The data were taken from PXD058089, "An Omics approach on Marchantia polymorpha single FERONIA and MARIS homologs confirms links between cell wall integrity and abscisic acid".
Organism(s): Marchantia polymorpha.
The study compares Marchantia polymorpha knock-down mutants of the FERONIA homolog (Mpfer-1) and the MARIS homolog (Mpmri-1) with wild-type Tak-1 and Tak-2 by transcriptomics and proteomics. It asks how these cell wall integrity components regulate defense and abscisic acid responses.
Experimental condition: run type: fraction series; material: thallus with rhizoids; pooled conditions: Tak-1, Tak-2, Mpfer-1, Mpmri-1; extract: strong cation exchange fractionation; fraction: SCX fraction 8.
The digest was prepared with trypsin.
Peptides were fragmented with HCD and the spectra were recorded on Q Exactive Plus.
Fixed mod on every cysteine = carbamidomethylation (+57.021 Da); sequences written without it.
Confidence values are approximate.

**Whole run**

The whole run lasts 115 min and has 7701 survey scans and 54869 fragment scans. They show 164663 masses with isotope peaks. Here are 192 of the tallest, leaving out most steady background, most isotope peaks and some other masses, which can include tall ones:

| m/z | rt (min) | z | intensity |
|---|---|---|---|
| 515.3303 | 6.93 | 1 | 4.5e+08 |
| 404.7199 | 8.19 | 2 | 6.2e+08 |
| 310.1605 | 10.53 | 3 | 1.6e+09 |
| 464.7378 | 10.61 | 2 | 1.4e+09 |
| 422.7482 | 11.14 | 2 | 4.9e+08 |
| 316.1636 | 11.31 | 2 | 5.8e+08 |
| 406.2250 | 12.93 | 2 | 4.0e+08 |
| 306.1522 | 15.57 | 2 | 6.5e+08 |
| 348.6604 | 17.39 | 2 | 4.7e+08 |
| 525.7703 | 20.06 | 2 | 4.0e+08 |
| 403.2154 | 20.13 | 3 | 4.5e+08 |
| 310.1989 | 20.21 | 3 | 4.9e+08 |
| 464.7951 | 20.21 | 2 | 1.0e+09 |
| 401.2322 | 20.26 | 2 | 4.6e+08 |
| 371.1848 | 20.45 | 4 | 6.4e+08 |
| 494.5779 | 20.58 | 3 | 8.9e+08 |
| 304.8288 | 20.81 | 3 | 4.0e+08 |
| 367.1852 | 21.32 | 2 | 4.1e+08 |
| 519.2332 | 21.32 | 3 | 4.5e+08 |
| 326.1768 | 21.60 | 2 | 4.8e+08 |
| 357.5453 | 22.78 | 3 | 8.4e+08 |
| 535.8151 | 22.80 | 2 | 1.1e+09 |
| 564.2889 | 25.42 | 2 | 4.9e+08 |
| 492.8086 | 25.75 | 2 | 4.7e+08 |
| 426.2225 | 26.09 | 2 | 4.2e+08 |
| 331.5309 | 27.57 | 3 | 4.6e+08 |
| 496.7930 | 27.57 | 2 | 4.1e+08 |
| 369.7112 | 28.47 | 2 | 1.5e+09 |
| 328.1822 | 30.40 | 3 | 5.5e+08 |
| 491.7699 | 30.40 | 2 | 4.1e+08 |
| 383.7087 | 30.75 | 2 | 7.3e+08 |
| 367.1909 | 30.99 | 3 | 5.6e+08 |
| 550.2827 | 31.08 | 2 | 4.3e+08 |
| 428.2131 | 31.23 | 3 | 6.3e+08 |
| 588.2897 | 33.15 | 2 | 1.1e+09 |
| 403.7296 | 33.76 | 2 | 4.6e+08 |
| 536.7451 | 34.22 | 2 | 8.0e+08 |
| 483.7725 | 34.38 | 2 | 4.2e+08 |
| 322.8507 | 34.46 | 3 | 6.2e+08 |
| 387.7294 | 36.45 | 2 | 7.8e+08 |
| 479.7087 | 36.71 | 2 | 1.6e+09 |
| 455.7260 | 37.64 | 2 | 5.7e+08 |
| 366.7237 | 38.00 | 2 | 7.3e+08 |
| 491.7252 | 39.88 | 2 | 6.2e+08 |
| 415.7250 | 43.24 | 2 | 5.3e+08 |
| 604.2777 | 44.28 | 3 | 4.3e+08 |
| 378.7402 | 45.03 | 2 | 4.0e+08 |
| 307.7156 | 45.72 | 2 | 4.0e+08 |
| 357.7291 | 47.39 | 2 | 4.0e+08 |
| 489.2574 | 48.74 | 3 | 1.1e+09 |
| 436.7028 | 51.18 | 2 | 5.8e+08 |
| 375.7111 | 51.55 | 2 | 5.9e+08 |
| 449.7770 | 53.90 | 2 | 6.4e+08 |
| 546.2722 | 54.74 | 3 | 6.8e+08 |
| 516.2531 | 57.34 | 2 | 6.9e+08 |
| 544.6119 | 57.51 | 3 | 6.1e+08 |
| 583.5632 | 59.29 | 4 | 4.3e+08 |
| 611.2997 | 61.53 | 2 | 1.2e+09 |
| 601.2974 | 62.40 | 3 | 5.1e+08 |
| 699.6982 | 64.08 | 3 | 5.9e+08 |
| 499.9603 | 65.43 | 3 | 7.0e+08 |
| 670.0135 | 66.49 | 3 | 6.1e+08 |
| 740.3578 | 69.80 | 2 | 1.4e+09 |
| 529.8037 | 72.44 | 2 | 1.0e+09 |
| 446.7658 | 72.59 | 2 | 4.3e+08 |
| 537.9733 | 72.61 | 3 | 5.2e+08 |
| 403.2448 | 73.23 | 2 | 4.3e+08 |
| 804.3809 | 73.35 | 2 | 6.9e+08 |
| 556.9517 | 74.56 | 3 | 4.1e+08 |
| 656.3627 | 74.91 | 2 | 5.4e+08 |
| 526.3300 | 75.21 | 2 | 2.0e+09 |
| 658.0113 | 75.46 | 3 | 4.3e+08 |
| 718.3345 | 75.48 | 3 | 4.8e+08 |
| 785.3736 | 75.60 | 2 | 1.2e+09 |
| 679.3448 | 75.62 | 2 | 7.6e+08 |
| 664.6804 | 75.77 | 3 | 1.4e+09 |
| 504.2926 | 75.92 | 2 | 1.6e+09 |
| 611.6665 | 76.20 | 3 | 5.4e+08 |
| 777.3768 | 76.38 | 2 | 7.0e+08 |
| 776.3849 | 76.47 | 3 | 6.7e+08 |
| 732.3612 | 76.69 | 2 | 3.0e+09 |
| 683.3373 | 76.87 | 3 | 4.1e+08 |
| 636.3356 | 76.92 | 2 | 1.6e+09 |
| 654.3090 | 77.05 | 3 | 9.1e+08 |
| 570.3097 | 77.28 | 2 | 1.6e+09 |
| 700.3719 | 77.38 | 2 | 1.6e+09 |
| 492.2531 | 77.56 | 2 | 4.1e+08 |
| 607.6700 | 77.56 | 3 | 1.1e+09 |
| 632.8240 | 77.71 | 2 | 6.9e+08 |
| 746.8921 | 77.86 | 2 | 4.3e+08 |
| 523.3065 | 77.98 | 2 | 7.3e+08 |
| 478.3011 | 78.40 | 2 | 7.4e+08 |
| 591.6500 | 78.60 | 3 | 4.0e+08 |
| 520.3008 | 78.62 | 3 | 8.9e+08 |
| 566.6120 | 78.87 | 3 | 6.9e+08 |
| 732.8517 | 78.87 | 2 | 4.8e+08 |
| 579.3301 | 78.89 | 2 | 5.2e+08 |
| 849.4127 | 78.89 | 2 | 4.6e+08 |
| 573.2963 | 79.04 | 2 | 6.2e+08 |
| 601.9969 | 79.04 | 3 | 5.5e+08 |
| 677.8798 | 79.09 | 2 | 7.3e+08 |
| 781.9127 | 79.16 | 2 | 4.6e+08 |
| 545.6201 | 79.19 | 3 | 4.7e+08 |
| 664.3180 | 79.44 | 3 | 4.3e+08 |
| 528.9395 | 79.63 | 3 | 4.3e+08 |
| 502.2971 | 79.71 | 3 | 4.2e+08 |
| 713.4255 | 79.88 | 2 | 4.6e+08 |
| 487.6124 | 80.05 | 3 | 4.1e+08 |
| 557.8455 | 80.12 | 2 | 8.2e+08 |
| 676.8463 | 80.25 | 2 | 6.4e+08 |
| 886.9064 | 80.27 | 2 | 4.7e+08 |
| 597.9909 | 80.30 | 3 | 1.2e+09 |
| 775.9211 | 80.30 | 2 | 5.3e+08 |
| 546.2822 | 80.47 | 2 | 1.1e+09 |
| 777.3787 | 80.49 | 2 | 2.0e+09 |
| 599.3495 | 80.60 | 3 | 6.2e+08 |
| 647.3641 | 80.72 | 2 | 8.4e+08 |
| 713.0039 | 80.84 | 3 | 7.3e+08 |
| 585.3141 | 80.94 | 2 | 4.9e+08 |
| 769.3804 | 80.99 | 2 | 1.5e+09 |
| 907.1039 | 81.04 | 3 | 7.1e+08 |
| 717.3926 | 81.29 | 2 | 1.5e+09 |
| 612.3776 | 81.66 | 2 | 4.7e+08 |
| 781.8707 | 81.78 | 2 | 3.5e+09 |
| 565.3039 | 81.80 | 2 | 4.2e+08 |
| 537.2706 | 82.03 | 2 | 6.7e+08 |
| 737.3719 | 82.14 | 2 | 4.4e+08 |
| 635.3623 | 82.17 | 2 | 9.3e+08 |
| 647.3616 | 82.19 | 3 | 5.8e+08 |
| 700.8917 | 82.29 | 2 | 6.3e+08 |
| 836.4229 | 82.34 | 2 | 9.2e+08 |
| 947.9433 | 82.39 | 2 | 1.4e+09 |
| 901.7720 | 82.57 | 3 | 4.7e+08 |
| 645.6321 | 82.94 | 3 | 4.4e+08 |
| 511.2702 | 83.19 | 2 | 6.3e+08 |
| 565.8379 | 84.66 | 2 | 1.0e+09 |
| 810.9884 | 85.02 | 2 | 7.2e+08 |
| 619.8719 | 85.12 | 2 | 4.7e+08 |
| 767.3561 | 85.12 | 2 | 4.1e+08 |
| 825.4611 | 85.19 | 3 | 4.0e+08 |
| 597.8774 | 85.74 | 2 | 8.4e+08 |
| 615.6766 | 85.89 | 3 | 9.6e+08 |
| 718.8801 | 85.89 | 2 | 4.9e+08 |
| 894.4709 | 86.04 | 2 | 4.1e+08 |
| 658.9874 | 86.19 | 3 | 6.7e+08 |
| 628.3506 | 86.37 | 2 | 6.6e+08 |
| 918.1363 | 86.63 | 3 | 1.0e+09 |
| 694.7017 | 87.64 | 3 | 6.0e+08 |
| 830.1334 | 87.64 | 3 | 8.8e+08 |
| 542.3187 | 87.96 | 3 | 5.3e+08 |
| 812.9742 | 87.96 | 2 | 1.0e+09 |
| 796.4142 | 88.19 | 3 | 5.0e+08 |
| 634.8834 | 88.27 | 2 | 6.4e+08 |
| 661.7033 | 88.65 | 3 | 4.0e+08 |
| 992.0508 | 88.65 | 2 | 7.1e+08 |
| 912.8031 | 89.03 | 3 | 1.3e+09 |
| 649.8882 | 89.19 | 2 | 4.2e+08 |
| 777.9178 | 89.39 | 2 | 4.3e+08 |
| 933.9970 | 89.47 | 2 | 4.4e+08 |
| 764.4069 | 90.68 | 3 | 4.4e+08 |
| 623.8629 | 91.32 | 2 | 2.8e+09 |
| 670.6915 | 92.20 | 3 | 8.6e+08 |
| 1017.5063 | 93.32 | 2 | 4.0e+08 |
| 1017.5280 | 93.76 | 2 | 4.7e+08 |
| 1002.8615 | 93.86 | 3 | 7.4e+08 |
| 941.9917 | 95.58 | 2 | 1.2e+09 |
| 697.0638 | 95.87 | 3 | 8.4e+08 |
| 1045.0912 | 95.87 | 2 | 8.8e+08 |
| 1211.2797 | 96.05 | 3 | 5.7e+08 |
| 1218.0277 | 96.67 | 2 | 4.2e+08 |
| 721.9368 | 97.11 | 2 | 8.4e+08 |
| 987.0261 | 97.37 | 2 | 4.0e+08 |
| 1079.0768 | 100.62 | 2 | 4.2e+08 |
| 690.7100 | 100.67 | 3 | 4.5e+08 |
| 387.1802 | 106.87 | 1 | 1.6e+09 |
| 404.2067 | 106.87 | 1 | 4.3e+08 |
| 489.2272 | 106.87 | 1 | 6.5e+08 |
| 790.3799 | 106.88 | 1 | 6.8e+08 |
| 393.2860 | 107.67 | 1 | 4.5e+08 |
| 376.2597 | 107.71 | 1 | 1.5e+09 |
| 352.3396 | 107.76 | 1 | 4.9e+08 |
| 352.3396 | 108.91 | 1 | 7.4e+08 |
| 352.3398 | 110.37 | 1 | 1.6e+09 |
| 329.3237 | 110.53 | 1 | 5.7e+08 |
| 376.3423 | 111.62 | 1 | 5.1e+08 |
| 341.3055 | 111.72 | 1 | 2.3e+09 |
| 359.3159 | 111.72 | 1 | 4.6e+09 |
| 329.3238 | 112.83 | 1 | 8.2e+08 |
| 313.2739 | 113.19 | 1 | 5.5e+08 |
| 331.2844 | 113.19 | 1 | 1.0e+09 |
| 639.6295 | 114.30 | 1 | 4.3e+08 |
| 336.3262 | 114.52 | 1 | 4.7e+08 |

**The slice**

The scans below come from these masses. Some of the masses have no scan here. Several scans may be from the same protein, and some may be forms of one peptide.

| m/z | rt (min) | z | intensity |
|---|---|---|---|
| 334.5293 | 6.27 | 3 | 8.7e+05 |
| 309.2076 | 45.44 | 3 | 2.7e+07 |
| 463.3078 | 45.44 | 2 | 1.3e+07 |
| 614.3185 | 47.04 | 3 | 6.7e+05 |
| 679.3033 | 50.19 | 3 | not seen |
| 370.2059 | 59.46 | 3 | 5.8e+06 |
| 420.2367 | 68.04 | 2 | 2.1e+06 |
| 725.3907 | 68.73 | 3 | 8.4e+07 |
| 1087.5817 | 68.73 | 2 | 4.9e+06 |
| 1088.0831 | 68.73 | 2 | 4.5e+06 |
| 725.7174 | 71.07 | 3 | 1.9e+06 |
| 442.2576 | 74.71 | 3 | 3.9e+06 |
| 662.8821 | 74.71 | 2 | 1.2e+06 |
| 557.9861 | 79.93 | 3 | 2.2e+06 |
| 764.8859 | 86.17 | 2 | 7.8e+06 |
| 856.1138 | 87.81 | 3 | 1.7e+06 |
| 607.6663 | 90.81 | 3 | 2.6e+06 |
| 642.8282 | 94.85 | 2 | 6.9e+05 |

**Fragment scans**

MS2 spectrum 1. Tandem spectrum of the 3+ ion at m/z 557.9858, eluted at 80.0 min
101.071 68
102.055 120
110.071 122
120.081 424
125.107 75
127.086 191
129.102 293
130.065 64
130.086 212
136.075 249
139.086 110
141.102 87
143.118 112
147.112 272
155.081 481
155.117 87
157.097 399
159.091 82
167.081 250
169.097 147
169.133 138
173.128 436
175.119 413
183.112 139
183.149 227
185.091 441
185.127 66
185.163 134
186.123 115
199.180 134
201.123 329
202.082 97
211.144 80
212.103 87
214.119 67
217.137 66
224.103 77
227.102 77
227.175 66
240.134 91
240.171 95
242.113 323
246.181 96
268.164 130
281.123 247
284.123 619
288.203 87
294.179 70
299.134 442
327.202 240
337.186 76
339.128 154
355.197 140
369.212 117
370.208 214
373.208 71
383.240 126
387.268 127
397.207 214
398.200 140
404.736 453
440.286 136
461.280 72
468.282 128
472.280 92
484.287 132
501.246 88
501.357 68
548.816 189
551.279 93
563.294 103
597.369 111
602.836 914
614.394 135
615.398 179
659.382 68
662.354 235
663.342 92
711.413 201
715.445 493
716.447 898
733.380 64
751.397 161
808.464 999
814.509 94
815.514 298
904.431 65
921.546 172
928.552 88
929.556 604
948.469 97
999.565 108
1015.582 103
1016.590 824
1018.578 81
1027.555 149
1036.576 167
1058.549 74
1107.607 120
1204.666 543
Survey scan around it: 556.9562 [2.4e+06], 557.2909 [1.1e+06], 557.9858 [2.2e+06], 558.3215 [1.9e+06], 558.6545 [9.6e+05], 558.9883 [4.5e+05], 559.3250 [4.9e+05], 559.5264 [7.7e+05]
Candidates:
1. LSGPLPADLPNLTHVK - 0.99
Interpreted peaks:
y1: 147.11
y2: 246.18
y3: 383.24
y4: 484.29
y5: 597.37
y6: 711.41
y7: 808.46
y7^2: 404.74
y8: 921.55
y8^2: 461.28
y9: 1036.58
y10: 1107.61
y11: 1204.67
y11^2: 602.84
y12^2: 659.38
b2: 201.12
b4: 355.20
b5: 468.28
b8: 751.40
y1-H2O: 129.10
y1-NH3: 130.09
b2-H2O: 183.11
b3-H2O: 240.13
b4-H2O: 337.19
b8-H2O: 733.38
b11-NH3: 1058.55
a2: 173.13
a4: 327.20
a5: 440.29
internal SGP-H2O: 224.10
internal SGP: 242.11
internal GPL: 268.16
internal PAD: 284.12
internal LPAD: 397.21
internal PNLTH: 563.29
Imm-H: 110.07

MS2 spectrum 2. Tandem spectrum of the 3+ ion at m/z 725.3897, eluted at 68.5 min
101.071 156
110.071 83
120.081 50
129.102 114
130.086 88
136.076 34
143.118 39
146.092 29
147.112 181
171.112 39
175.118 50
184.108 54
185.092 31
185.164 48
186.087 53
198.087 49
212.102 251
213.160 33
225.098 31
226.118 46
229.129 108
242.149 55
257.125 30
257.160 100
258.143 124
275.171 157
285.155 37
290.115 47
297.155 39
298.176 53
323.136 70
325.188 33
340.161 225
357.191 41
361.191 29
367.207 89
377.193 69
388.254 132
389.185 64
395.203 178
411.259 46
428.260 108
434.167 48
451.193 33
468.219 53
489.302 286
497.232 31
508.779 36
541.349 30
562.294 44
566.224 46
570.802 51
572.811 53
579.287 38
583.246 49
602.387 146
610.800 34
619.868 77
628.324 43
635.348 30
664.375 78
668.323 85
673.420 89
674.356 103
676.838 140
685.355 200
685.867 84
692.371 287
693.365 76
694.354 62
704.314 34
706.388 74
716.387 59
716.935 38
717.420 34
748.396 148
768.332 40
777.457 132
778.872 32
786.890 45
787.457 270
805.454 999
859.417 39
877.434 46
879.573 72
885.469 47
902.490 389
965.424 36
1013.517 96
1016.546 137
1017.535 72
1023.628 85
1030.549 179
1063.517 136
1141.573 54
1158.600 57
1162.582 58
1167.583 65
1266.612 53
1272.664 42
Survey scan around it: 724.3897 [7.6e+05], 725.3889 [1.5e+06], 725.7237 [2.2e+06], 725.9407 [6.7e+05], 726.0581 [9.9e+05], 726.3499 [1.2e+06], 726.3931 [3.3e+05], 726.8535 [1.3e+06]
Candidates:
1. VASHPSLLPNQQDNALTLQK - 0.99
Interpreted peaks:
y1: 147.11
y2: 275.17
y3: 388.25
y4: 489.30
y5: 602.39
y6: 673.42
y7: 787.46
y8: 902.49
y9: 1030.55
y10: 1158.60
y12^2: 685.36
b2: 171.11
b3: 258.14
b4: 395.20
b6: 579.29
b7: 692.37
b8: 805.45
b10: 1016.55
b10^2: 508.78
b11^2: 572.81
b12: 1272.66
b13^2: 694.35
b15^2: 786.89
y1-H2O: 129.10
y1-NH3: 130.09
y2-H2O: 257.16
y8-NH3: 885.47
y9-NH3: 1013.52
y10-NH3: 1141.57
y10-H2O^2: 570.80
y12-NH3^2: 676.84
b4-H2O: 377.19
b7-H2O: 674.36
b12-NH3^2: 628.32
a2: 143.12
a4: 367.21
a7: 664.38
a8: 777.46
internal PN-CO: 184.11
internal PS: 185.09
internal NA: 186.09
internal PN: 212.10
internal SH: 225.10
internal QQ-CO: 229.13
internal LQ: 242.15
internal QQ: 257.13
internal PSL: 298.18
internal LPN: 325.19
internal PNQ: 340.16
internal PSLL: 411.26
internal PNQQ: 468.22
internal PNQQD: 583.25
Imm-Q: 101.07
Imm-H: 110.07

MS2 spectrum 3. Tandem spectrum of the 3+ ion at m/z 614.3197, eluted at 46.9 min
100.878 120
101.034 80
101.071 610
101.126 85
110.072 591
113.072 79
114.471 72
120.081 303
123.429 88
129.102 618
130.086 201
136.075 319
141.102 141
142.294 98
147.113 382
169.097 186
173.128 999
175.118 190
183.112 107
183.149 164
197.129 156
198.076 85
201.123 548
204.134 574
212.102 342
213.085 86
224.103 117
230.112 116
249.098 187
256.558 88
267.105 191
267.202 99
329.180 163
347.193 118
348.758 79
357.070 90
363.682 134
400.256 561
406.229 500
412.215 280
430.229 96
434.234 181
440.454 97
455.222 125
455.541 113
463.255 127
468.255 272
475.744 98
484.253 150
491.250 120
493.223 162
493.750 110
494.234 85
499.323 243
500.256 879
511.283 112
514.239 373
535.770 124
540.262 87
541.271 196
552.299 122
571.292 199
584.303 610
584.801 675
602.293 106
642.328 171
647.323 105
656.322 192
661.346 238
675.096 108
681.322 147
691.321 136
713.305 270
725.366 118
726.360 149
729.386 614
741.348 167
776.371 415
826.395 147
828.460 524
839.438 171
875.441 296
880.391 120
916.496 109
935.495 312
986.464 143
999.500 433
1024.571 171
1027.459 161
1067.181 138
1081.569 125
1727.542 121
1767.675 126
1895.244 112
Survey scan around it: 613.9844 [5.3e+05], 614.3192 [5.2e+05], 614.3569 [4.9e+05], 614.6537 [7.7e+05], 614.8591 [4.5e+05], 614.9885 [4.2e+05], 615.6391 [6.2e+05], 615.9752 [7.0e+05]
Candidates:
1. SLQTVGSPAPIM[Oxidation]AHTASR at M+1 - 0.98
Interpreted peaks:
y1: 175.12
y4: 434.23
y5: 571.29
y6: 642.33
y9: 999.50
y9^2: 500.26
y10^2: 535.77
y11^2: 584.30
y13^2: 656.32
b2: 201.12
b3: 329.18
b4: 430.23
y7-CH4SO: 725.37
y9-CH4SO^2: 468.26
y9-H2O^2: 491.25
y11-CH4SO^2: 552.30
y13-H2O^2: 647.32
b2-H2O: 183.11
b4-H2O: 412.22
b5-H2O: 511.28
a2: 173.13
Imm-Q: 101.07
Imm-H: 110.07
y11^2+i: 584.80

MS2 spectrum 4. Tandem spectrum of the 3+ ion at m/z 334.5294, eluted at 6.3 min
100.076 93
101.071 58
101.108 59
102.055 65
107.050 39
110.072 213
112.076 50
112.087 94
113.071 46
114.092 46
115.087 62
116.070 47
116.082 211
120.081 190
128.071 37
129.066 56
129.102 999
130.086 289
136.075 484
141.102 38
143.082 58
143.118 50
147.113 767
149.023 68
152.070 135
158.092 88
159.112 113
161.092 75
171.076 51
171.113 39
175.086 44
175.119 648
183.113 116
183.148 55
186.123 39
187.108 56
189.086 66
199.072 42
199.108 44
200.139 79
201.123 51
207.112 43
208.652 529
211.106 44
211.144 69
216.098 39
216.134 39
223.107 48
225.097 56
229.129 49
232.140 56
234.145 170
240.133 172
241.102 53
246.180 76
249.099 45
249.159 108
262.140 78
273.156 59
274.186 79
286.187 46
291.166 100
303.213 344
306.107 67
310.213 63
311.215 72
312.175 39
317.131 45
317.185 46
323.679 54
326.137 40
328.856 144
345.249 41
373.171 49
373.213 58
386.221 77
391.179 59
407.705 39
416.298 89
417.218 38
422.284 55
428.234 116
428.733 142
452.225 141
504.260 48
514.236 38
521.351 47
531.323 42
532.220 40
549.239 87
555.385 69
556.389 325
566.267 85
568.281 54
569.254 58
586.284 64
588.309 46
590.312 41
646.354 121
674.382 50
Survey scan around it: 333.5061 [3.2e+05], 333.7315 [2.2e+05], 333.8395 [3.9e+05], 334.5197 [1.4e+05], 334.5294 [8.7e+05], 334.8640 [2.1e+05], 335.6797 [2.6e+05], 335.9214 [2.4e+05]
Candidates:
1. KQVDDLKR - 0.95
Interpreted peaks:
y1: 175.12
y2: 303.21
y3: 416.30
y3^2: 208.65
y4: 531.32
y5: 646.35
y5^2: 323.68
y6^2: 373.21
b5: 586.28
y1-NH3: 158.09
y2-NH3: 286.19
y3-NH3^2: 200.14
y7-H2O^2: 428.23
y7-NH3^2: 428.73
b2-NH3: 240.13
b2-H2O^2: 120.08
b5-NH3: 569.25
a1: 101.11
prec-NH3^3: 328.86
Imm-Q: 101.07
Imm-R-NH3: 112.09

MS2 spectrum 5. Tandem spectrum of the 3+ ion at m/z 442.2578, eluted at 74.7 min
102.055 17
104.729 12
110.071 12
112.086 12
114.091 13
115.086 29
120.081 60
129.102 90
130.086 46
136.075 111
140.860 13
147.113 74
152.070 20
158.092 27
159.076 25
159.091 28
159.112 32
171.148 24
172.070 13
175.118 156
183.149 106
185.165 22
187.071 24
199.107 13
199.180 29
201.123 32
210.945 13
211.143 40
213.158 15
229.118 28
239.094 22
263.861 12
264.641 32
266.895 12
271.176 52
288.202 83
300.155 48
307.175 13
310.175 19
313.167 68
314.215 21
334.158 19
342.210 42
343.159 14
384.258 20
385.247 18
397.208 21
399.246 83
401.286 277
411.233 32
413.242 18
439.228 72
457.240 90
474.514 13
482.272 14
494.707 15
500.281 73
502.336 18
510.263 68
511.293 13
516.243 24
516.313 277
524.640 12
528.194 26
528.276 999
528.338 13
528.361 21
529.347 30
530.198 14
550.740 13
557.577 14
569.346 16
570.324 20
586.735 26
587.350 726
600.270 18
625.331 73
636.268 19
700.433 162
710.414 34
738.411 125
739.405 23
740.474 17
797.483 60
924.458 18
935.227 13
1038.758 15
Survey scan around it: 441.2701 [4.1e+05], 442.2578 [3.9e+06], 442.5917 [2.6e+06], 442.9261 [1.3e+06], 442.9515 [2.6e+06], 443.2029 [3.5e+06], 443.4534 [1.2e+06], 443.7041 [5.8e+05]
Candidates:
1. KGGVDAPIADLIR - 0.99
Interpreted peaks:
y1: 175.12
y2: 288.20
y3: 401.29
y4: 516.31
y5: 587.35
y6: 700.43
y7: 797.48
y7^2: 399.25
y11^2: 570.32
b4: 342.21
b5: 457.24
b6: 528.28
b6^2: 264.64
b7: 625.33
b7^2: 313.17
b8: 738.41
y1-NH3: 158.09
y2-NH3: 271.18
y3-NH3: 384.26
b5-H2O: 439.23
b6-H2O: 510.26
a4: 314.22
a6: 500.28
a8: 710.41
internal DA-CO: 159.08
internal PI-CO: 183.15
internal DA: 187.07
internal DL-CO: 201.12
internal PI: 211.14
internal DL: 229.12
internal IAD: 300.16
internal GVDA: 343.16
internal DAPI: 397.21
Imm-R-NH3: 112.09

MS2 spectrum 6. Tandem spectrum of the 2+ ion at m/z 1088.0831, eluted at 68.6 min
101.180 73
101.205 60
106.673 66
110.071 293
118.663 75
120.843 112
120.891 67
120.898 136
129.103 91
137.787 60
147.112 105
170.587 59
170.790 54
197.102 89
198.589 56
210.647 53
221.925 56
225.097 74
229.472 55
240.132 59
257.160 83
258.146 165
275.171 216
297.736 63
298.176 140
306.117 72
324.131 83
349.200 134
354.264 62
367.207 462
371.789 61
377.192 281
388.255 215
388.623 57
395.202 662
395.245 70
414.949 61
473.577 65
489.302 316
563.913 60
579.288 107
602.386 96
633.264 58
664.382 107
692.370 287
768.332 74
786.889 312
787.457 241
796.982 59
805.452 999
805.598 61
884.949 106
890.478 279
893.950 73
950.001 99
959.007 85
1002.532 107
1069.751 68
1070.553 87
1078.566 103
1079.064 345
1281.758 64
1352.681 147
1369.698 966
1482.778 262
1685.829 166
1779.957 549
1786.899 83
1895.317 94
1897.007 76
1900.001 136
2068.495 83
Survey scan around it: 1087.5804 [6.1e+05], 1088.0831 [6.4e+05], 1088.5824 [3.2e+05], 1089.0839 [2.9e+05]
Candidates:
1. VASHPSLLPNQQDNALTLQK at M+1 - 0.99
Interpreted peaks:
y1: 147.11
y2: 275.17
y3: 388.26
y4: 489.30
y5: 602.39
y7: 787.46
y12: 1369.70
y13: 1482.78
y16: 1779.96
y16^2: 890.48
y17^2: 959.01
y18^2: 1002.53
b3: 258.15
b4: 395.20
b6: 579.29
b7: 692.37
b8: 805.45
b15^2: 786.89
b16: 1685.83
b17: 1786.90
b17^2: 893.95
b18: 1900.00
y1-H2O: 129.10
y2-H2O: 257.16
y12-NH3: 1352.68
y17-H2O^2: 950.00
b3-H2O: 240.13
b4-H2O: 377.19
b17-H2O^2: 884.95
a4: 367.21
prec-H2O^2: 1078.57
prec-NH3^2: 1079.06
internal SH-CO: 197.10
internal SH: 225.10
internal PSL: 298.18
Imm-H: 110.07

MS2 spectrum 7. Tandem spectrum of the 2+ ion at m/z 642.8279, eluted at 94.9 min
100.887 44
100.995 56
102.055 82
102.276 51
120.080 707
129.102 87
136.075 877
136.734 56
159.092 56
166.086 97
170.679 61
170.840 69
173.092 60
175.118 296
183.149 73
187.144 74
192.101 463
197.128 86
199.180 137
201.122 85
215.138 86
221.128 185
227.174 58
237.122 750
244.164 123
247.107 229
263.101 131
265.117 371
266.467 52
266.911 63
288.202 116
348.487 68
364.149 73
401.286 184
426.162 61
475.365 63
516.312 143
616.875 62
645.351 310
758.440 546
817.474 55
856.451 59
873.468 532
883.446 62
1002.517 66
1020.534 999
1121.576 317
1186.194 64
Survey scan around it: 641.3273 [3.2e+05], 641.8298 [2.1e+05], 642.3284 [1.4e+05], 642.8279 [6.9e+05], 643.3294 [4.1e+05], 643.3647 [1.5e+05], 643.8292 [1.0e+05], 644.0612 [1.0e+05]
Candidates:
1. YTFDLEDLLR - 0.99
Interpreted peaks:
y1: 175.12
y2: 288.20
y3: 401.29
y4: 516.31
y5: 645.35
y6: 758.44
y7: 873.47
y8: 1020.53
y9: 1121.58
b2: 265.12
y8-H2O: 1002.52
b2-H2O: 247.11
a2: 237.12
internal LL-CO: 199.18
internal LL: 227.17
internal FD: 263.10
internal TFD: 364.15
Imm-E: 102.06
Imm-F: 120.08
Imm-Y: 136.08

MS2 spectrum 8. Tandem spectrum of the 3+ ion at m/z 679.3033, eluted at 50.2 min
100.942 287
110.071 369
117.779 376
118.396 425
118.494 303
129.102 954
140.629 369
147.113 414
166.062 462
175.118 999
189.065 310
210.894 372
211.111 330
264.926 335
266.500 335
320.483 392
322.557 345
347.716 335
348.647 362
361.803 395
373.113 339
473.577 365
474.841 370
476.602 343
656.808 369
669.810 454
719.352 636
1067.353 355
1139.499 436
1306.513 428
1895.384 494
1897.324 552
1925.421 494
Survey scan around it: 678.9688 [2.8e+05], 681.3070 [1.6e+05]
Candidates: unidentified

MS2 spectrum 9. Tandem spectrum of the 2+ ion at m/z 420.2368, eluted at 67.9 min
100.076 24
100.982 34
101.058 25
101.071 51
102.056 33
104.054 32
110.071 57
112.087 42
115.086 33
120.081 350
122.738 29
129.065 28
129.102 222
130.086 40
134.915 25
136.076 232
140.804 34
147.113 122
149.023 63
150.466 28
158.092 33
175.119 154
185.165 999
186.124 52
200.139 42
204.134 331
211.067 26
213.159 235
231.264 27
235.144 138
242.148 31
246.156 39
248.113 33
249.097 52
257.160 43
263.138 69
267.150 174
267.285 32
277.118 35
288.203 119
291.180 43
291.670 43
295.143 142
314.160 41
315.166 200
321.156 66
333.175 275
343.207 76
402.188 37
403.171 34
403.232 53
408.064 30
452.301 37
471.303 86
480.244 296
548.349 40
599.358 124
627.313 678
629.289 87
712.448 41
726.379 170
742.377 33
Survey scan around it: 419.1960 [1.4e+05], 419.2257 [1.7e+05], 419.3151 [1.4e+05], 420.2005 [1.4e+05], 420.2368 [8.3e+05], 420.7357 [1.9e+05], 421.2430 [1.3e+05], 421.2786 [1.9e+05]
Candidates:
1. LVFFEGK - 0.99
Interpreted peaks:
y1: 147.11
y2: 204.13
y3: 333.18
y4: 480.24
y5: 627.31
y5^2: 314.16
y6: 726.38
b2: 213.16
y1-H2O: 129.10
y1-NH3: 130.09
y2-H2O: 186.12
y3-H2O: 315.17
a2: 185.17
internal FF-CO: 267.15
internal FE: 277.12
internal FF: 295.14
Imm-E: 102.06
Imm-F: 120.08

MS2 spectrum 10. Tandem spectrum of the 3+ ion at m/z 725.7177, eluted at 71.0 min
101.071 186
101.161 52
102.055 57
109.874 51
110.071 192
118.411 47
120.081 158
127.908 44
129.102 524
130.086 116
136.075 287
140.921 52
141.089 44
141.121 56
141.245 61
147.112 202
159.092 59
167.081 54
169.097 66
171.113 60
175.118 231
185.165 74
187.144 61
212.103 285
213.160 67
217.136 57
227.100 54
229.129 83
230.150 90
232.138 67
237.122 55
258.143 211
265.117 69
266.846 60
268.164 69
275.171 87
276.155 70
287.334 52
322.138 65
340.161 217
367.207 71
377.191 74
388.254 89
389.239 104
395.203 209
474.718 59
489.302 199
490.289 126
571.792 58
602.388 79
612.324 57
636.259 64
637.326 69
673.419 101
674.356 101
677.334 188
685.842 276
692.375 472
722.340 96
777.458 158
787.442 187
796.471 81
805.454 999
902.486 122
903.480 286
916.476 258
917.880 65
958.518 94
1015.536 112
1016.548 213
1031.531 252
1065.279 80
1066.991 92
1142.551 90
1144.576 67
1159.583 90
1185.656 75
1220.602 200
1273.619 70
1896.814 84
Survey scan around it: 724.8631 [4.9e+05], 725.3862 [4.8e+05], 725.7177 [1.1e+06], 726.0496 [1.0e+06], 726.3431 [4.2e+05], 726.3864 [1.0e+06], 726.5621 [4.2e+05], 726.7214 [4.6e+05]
Relative to scan 2, this peptide measures about 0.98 Da heavier. Shared peaks include scan 2's b8, b10, y1, y2, y3, y4, y5 and y6. Moved by the same mass, divided by the ion's charge: that scan's y8 to 903.48, y9 to 1031.53, y10 to 1159.58, y12^2 to 685.84.
Candidates:
1. VASHPSLLPNQQDN[Deamidated]ALTLQK - 0.60
2. VASHPSLLPNQQ[Deamidated]DNALTLQK - 0.40
Interpreted peaks, taking the likeliest candidate:
y1: 147.11
y2: 275.17
y3: 388.25
y4: 489.30
y5: 602.39
y6: 673.42
y8: 903.48
y9: 1031.53
y10: 1159.58
y11: 1273.62
y11^2: 637.33
y12^2: 685.84
b2: 171.11
b3: 258.14
b4: 395.20
b7: 692.38
b8: 805.45
b10: 1016.55
y1-H2O: 129.10
y1-NH3: 130.09
y10-NH3: 1142.55
y10-NH3^2: 571.79
y12-NH3^2: 677.33
b4-H2O: 377.19
b7-H2O: 674.36
b8-H2O: 787.44
a3: 230.15
a4: 367.21
a8: 777.46
internal PN: 212.10
internal PNQ: 340.16
Imm-Q: 101.07
Imm-H: 110.07

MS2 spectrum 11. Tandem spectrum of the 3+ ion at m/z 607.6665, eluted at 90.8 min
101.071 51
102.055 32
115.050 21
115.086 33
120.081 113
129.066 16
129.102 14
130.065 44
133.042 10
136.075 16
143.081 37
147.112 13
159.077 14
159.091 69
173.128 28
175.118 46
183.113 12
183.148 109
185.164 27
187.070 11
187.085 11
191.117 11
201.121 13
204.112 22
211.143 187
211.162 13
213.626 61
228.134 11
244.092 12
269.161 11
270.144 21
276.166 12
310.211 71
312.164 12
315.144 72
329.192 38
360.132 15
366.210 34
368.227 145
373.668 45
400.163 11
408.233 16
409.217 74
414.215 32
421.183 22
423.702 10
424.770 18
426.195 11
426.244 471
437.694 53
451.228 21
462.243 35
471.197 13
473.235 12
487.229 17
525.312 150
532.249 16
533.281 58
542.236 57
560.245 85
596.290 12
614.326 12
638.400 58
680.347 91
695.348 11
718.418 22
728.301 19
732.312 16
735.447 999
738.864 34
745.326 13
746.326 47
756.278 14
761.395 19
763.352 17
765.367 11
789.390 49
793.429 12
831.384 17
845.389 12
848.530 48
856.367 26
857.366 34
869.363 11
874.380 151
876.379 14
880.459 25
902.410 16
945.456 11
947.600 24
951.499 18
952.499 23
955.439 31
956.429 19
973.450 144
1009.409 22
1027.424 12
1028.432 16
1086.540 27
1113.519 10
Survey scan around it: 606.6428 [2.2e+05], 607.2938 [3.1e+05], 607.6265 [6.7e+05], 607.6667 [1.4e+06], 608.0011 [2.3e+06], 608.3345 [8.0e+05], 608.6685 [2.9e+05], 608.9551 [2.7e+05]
Candidates:
1. AAGCTVWQVLPLVPPGR - 0.99
Interpreted peaks:
y1: 175.12
y3: 329.19
y4: 426.24
y4^2: 213.63
y5: 525.31
y6: 638.40
y7: 735.45
y7^2: 368.23
y8: 848.53
y8^2: 424.77
y9: 947.60
b2: 143.08
b4: 360.13
b6: 560.25
b7: 746.33
b8: 874.38
b9: 973.45
b10: 1086.54
y3-NH3: 312.16
y4-H2O: 408.23
y4-NH3: 409.22
y7-NH3: 718.42
b6-H2O: 542.24
b8-H2O: 856.37
b9-H2O: 955.44
b9-NH3: 956.43
a2: 115.09
a6: 532.25
a9: 945.46
internal AG: 129.07
internal TV-CO: 173.13
internal TV-H2O: 183.11
internal LP-CO: 183.15
internal TV: 201.12
internal LP: 211.14
internal QV: 228.13
internal VLP: 310.21
internal WQ: 315.14
internal VWQ: 414.22
Imm-Q: 101.07
Imm-C(cam): 133.04
Imm-W: 159.09

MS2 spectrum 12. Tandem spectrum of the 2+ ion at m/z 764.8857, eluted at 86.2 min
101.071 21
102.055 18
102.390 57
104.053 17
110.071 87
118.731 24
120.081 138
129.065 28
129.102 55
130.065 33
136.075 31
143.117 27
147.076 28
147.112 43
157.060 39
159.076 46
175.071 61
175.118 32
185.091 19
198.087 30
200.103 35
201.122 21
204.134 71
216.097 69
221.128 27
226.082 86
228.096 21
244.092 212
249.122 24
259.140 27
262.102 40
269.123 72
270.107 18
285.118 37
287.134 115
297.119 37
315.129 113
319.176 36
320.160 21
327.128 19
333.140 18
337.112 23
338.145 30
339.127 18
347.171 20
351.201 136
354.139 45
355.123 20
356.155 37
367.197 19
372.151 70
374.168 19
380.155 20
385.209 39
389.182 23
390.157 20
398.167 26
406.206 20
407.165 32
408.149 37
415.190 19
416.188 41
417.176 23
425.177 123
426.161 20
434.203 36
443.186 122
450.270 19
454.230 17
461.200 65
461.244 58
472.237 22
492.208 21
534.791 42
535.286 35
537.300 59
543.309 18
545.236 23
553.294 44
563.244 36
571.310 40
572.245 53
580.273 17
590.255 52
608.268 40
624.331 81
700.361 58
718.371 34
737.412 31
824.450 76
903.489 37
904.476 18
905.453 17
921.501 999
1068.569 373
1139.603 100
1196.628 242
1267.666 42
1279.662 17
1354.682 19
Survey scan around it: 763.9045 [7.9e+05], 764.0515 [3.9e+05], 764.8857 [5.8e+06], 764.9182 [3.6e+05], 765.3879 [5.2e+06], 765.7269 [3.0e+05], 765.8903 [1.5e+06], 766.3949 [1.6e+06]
Candidates:
1. SSSAGAFPSLSSVFGK - 0.99
Interpreted peaks:
y1: 147.11
y2: 204.13
y3: 351.20
y4: 450.27
y5: 537.30
y6: 624.33
y7: 737.41
y8: 824.45
y9: 921.50
y10: 1068.57
y10^2: 534.79
y11: 1139.60
y12: 1196.63
y13: 1267.67
y14: 1354.68
b2: 175.07
b3: 262.10
b4: 333.14
b5: 390.16
b6: 461.20
b7: 608.27
y1-H2O: 129.10
y9-H2O: 903.49
y9-NH3: 904.48
b2-H2O: 157.06
b3-H2O: 244.09
b4-H2O: 315.13
b5-H2O: 372.15
b6-H2O: 443.19
b7-H2O: 590.26
a2: 147.08
a7: 580.27
internal AG-CO: 101.07
internal AG: 129.07
internal SA: 159.08
internal PS: 185.09
internal SAG-H2O: 198.09
internal AGA: 200.10
internal SL: 201.12
internal SAG: 216.10
internal SAGA: 287.13
internal AGAF: 347.17
internal PSLS: 385.21
internal PSLSS: 472.24
internal PSLSSV: 571.31
Imm-F: 120.08

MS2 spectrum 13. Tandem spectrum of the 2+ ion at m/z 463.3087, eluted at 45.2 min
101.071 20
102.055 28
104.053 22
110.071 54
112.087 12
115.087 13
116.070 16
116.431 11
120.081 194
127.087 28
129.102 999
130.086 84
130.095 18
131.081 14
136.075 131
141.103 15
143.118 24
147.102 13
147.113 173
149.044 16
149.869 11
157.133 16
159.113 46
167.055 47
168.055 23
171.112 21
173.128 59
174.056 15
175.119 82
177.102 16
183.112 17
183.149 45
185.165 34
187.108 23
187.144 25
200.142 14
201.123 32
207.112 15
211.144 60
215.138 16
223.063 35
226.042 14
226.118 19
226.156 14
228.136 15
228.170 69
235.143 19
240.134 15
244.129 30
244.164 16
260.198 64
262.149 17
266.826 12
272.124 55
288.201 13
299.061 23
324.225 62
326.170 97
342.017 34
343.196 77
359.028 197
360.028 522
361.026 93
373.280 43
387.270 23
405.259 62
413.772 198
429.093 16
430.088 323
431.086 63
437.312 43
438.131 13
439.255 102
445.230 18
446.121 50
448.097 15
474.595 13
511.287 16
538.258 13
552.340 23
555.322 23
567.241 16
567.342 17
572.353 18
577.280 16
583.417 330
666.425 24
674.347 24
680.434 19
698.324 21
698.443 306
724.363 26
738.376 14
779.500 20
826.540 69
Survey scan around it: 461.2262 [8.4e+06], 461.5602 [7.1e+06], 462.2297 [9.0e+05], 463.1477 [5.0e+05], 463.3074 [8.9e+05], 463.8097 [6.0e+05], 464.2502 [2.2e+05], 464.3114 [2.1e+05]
Candidates:
1. VKDPLLIK - 0.50
2. VKDPLILK - 0.50
Interpreted peaks, taking the likeliest candidate:
y1: 147.11
y2: 260.20
y3: 373.28
y5: 583.42
y6: 698.44
y7: 826.54
y7^2: 413.77
b2: 228.17
b3: 343.20
b7: 779.50
y1-H2O: 129.10
y1-NH3: 130.09
y6-H2O: 680.43
y7-NH3^2: 405.26
b2-NH3: 211.14
b3-NH3: 326.17
internal PLL: 324.23
internal PLLI: 437.31
internal DPLL: 439.26

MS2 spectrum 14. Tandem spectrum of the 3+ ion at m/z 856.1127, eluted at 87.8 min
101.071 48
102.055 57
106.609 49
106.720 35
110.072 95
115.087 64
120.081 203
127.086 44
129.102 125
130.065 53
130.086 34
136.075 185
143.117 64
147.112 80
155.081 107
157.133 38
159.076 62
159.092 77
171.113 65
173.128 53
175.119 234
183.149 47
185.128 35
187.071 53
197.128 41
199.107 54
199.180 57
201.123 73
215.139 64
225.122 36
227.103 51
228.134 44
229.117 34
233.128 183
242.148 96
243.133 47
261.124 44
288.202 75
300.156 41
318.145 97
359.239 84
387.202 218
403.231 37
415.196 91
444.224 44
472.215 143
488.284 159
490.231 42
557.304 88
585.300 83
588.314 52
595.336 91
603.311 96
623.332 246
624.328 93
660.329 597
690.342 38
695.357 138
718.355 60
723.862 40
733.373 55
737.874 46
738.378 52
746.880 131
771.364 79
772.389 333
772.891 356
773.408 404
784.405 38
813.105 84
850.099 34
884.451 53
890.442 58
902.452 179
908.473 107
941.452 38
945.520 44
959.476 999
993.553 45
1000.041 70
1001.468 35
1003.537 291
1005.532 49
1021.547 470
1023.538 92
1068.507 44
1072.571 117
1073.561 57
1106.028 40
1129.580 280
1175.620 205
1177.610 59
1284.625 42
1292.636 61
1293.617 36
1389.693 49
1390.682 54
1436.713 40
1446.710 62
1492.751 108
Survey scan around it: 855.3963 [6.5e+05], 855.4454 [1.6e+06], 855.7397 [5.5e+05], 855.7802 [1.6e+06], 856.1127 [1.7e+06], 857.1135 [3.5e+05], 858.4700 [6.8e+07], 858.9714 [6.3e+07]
Candidates:
1. AGILMHPTSLPGPYGIGELGDEALR at M+2 - 0.99
Interpreted peaks:
y1: 175.12
y2: 288.20
y3: 359.24
y4: 488.28
y5: 603.31
y6: 660.33
y7: 773.41
y8: 902.45
y9: 959.48
y10: 1072.57
y11: 1129.58
y12: 1292.64
y13: 1389.69
y13^2: 695.36
y14: 1446.71
y14^2: 723.86
y15^2: 772.39
b3: 242.15
b6: 623.33
b9: 908.47
b10: 1021.55
b12: 1175.62
b12^2: 588.31
b15: 1492.75
b15^2: 746.88
y5-H2O: 585.30
y8-H2O: 884.45
b9-H2O: 890.44
b10-H2O: 1003.54
b15-H2O^2: 737.87
a2: 101.07
a6: 595.34
a10: 993.55
internal PG-CO: 127.09
internal GI-CO: 143.12
internal PG: 155.08
internal AL-CO: 157.13
internal GE-CO: 159.08
internal GI: 171.11
internal SL-CO: 173.13
internal AL: 185.13
internal GE: 187.07
internal PT: 199.11
internal SL: 201.12
internal EL-CO: 215.14
internal EL-H2O: 225.12
internal GIG: 228.13
internal PY-CO: 233.13
internal EL: 243.13
internal PY: 261.12
internal IGE: 300.16
internal GPY: 318.15
internal PGPY: 415.20
internal PGPYG: 472.22
Imm-E: 102.06
Imm-H: 110.07
Imm-Y: 136.08
b15-H2O^2+i: 738.38
y15^2+i: 772.89

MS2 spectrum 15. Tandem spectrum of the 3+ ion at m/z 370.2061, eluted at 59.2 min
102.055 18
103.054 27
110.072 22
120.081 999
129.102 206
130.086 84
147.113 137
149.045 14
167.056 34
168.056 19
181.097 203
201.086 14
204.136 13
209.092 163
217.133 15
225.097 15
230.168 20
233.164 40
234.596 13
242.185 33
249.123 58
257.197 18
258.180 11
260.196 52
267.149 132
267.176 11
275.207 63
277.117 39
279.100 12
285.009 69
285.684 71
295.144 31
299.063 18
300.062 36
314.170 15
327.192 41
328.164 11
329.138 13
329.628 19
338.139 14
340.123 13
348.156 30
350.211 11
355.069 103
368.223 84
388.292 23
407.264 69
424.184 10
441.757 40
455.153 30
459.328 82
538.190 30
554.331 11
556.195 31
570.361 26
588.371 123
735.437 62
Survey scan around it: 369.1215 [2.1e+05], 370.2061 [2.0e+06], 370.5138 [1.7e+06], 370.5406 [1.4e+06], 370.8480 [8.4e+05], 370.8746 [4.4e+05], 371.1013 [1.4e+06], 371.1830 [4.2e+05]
Candidates:
1. EPFFEAIKK - 0.99
Interpreted peaks:
y1: 147.11
y2: 275.21
y3: 388.29
y4: 459.33
y4^2: 230.17
y5: 588.37
y6: 735.44
y6^2: 368.22
y7^2: 441.76
y8^3: 327.19
y1-H2O: 129.10
y1-NH3: 130.09
y2-H2O: 257.20
y2-NH3: 258.18
y5-H2O: 570.36
y5-H2O^2: 285.68
b2-H2O: 209.09
a1: 102.06
internal EA: 201.09
internal IK: 242.19
internal FE-CO: 249.12
internal FF-CO: 267.15
internal FE: 277.12
internal FF: 295.14
internal EAI: 314.17
internal FEA: 348.16
internal FFE: 424.18
Imm-F: 120.08
Likely interfering peptide: DSHDTFFLK, 3+, precursor 370.51. Ions: y2 260.20, b3 340.12, y3 407.26, b4 455.15, y4 554.33, b5 556.20

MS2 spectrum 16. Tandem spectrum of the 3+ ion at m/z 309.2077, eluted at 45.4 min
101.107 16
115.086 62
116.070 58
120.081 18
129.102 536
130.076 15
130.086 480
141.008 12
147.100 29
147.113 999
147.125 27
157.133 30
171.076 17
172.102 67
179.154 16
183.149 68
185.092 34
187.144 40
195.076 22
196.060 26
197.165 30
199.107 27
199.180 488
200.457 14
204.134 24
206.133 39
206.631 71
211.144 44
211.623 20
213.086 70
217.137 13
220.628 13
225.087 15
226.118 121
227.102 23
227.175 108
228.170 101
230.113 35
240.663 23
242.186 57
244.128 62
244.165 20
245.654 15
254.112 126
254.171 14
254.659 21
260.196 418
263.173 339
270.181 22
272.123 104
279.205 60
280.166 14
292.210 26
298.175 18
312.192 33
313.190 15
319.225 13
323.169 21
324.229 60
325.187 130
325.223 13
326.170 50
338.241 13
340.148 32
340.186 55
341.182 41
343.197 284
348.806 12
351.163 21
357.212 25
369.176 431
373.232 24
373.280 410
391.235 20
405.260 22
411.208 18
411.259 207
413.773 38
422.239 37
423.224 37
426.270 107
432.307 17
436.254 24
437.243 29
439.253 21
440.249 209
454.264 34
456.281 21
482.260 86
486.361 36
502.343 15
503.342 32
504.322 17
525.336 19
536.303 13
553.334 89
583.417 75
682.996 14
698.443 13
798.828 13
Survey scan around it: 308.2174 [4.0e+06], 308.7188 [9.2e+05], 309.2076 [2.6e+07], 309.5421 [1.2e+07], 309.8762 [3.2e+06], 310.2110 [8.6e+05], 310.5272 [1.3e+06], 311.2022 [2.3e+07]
Candidates:
1. VKDPLLIK - 0.50
2. VKDPLILK - 0.50
Interpreted peaks, taking the likeliest candidate:
y1: 147.11
y2: 260.20
y3: 373.28
y3^2: 187.14
y4: 486.36
y5: 583.42
y5^2: 292.21
y6: 698.44
y7^2: 413.77
b2: 228.17
b3: 343.20
b3^2: 172.10
b4: 440.25
b4^2: 220.63
b5: 553.33
y1-H2O: 129.10
y1-NH3: 130.09
y2-H2O: 242.19
y7-NH3^2: 405.26
b2-NH3: 211.14
b3-H2O: 325.19
b3-NH3: 326.17
b4-H2O: 422.24
b4-NH3: 423.22
b4-H2O^2: 211.62
b5-NH3: 536.30
a5: 525.34
internal DP-CO: 185.09
internal LL-CO: 199.18
internal DP: 213.09
internal LL: 227.18
internal KD: 244.13
internal PLL: 324.23
internal KDP: 341.18
internal DPLL: 439.25
internal KDPL: 454.26
Imm-K: 101.11

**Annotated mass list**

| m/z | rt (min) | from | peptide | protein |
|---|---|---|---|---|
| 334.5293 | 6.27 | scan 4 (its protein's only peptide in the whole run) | KQVDDLKR | Xyloglucan endotransglucosylase/hydrolase (A0A176VZD1) (rests on one peptide) |
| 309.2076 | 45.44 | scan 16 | VKDPLLIK (I or L uncertain) | 4-alpha-glucanotransferase (A0AAF6AW12) |
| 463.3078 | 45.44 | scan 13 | VKDPLLIK (I or L uncertain) | 4-alpha-glucanotransferase (A0AAF6AW12) |
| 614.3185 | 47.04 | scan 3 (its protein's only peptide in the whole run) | SLQTVGSPAPIM[Oxidation]AHTASR at M+1 | SAM-dependent methyltransferase TRM5/TYW2-type domain-containing protein (A0A176VFY1) (rests on one peptide) |
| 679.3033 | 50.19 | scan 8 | unknown | - |
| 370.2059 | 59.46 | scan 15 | EPFFEAIKK | 4-alpha-glucanotransferase (A0AAF6AW12) |
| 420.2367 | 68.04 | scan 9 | LVFFEGK | non-specific serine/threonine protein kinase (A0AAF6ASL2) |
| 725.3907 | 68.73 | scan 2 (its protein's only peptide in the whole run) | VASHPSLLPNQQDNALTLQK | Uncharacterized protein (A0A176VMQ2) (rests on one peptide) |
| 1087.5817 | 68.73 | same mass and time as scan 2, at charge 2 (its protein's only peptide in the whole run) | VASHPSLLPNQQDNALTLQK | Uncharacterized protein (A0A176VMQ2) (rests on one peptide) |
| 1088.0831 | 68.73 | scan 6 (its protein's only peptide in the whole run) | VASHPSLLPNQQDNALTLQK at M+1 | Uncharacterized protein (A0A176VMQ2) (rests on one peptide) |
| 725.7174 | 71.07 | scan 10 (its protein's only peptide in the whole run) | VASHPSLLPNQQDN[Deamidated]ALTLQK (site uncertain) | Uncharacterized protein (A0A176VMQ2) (rests on one peptide) |
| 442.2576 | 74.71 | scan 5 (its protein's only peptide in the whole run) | KGGVDAPIADLIR | SAM-dependent methyltransferase TRM5/TYW2-type domain-containing protein (A0A176VFY1) (rests on one peptide) |
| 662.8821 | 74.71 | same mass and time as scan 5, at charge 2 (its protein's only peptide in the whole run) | KGGVDAPIADLIR | SAM-dependent methyltransferase TRM5/TYW2-type domain-containing protein (A0A176VFY1) (rests on one peptide) |
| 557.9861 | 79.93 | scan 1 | LSGPLPADLPNLTHVK | non-specific serine/threonine protein kinase (A0AAF6ASL2) |
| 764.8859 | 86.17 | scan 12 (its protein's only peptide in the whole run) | SSSAGAFPSLSSVFGK | RanBD1 domain-containing protein (A0A176W639) (rests on one peptide) |
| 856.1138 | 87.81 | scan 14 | AGILMHPTSLPGPYGIGELGDEALR at M+2 | 4-alpha-glucanotransferase (A0AAF6AW12) |
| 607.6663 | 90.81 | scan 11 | AAGCTVWQVLPLVPPGR | 4-alpha-glucanotransferase (A0AAF6AW12) |
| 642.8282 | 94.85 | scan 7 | YTFDLEDLLR | non-specific serine/threonine protein kinase (A0AAF6ASL2) |

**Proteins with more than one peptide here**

- Scans 1, 7 and 9: 3 peptides of non-specific serine/threonine protein kinase (Mp_1g21280, A0AAF6ASL2). These scans cover residues 116-131, 343-349 and 351-360 of its 692 residues.
- Scans 3 and 5: 2 peptides of SAM-dependent methyltransferase TRM5/TYW2-type domain-containing protein (AXG93_313s1240, A0A176VFY1). These scans cover residues 28-40 and 407-424 of its 1095 residues.
- Scans 11, 13, 14, 15 and 16: 4 peptides of 4-alpha-glucanotransferase (Mp_3g00810, A0AAF6AW12). These scans cover residues 102-126, 133-149, 204-211 and 425-433 of its 607 residues.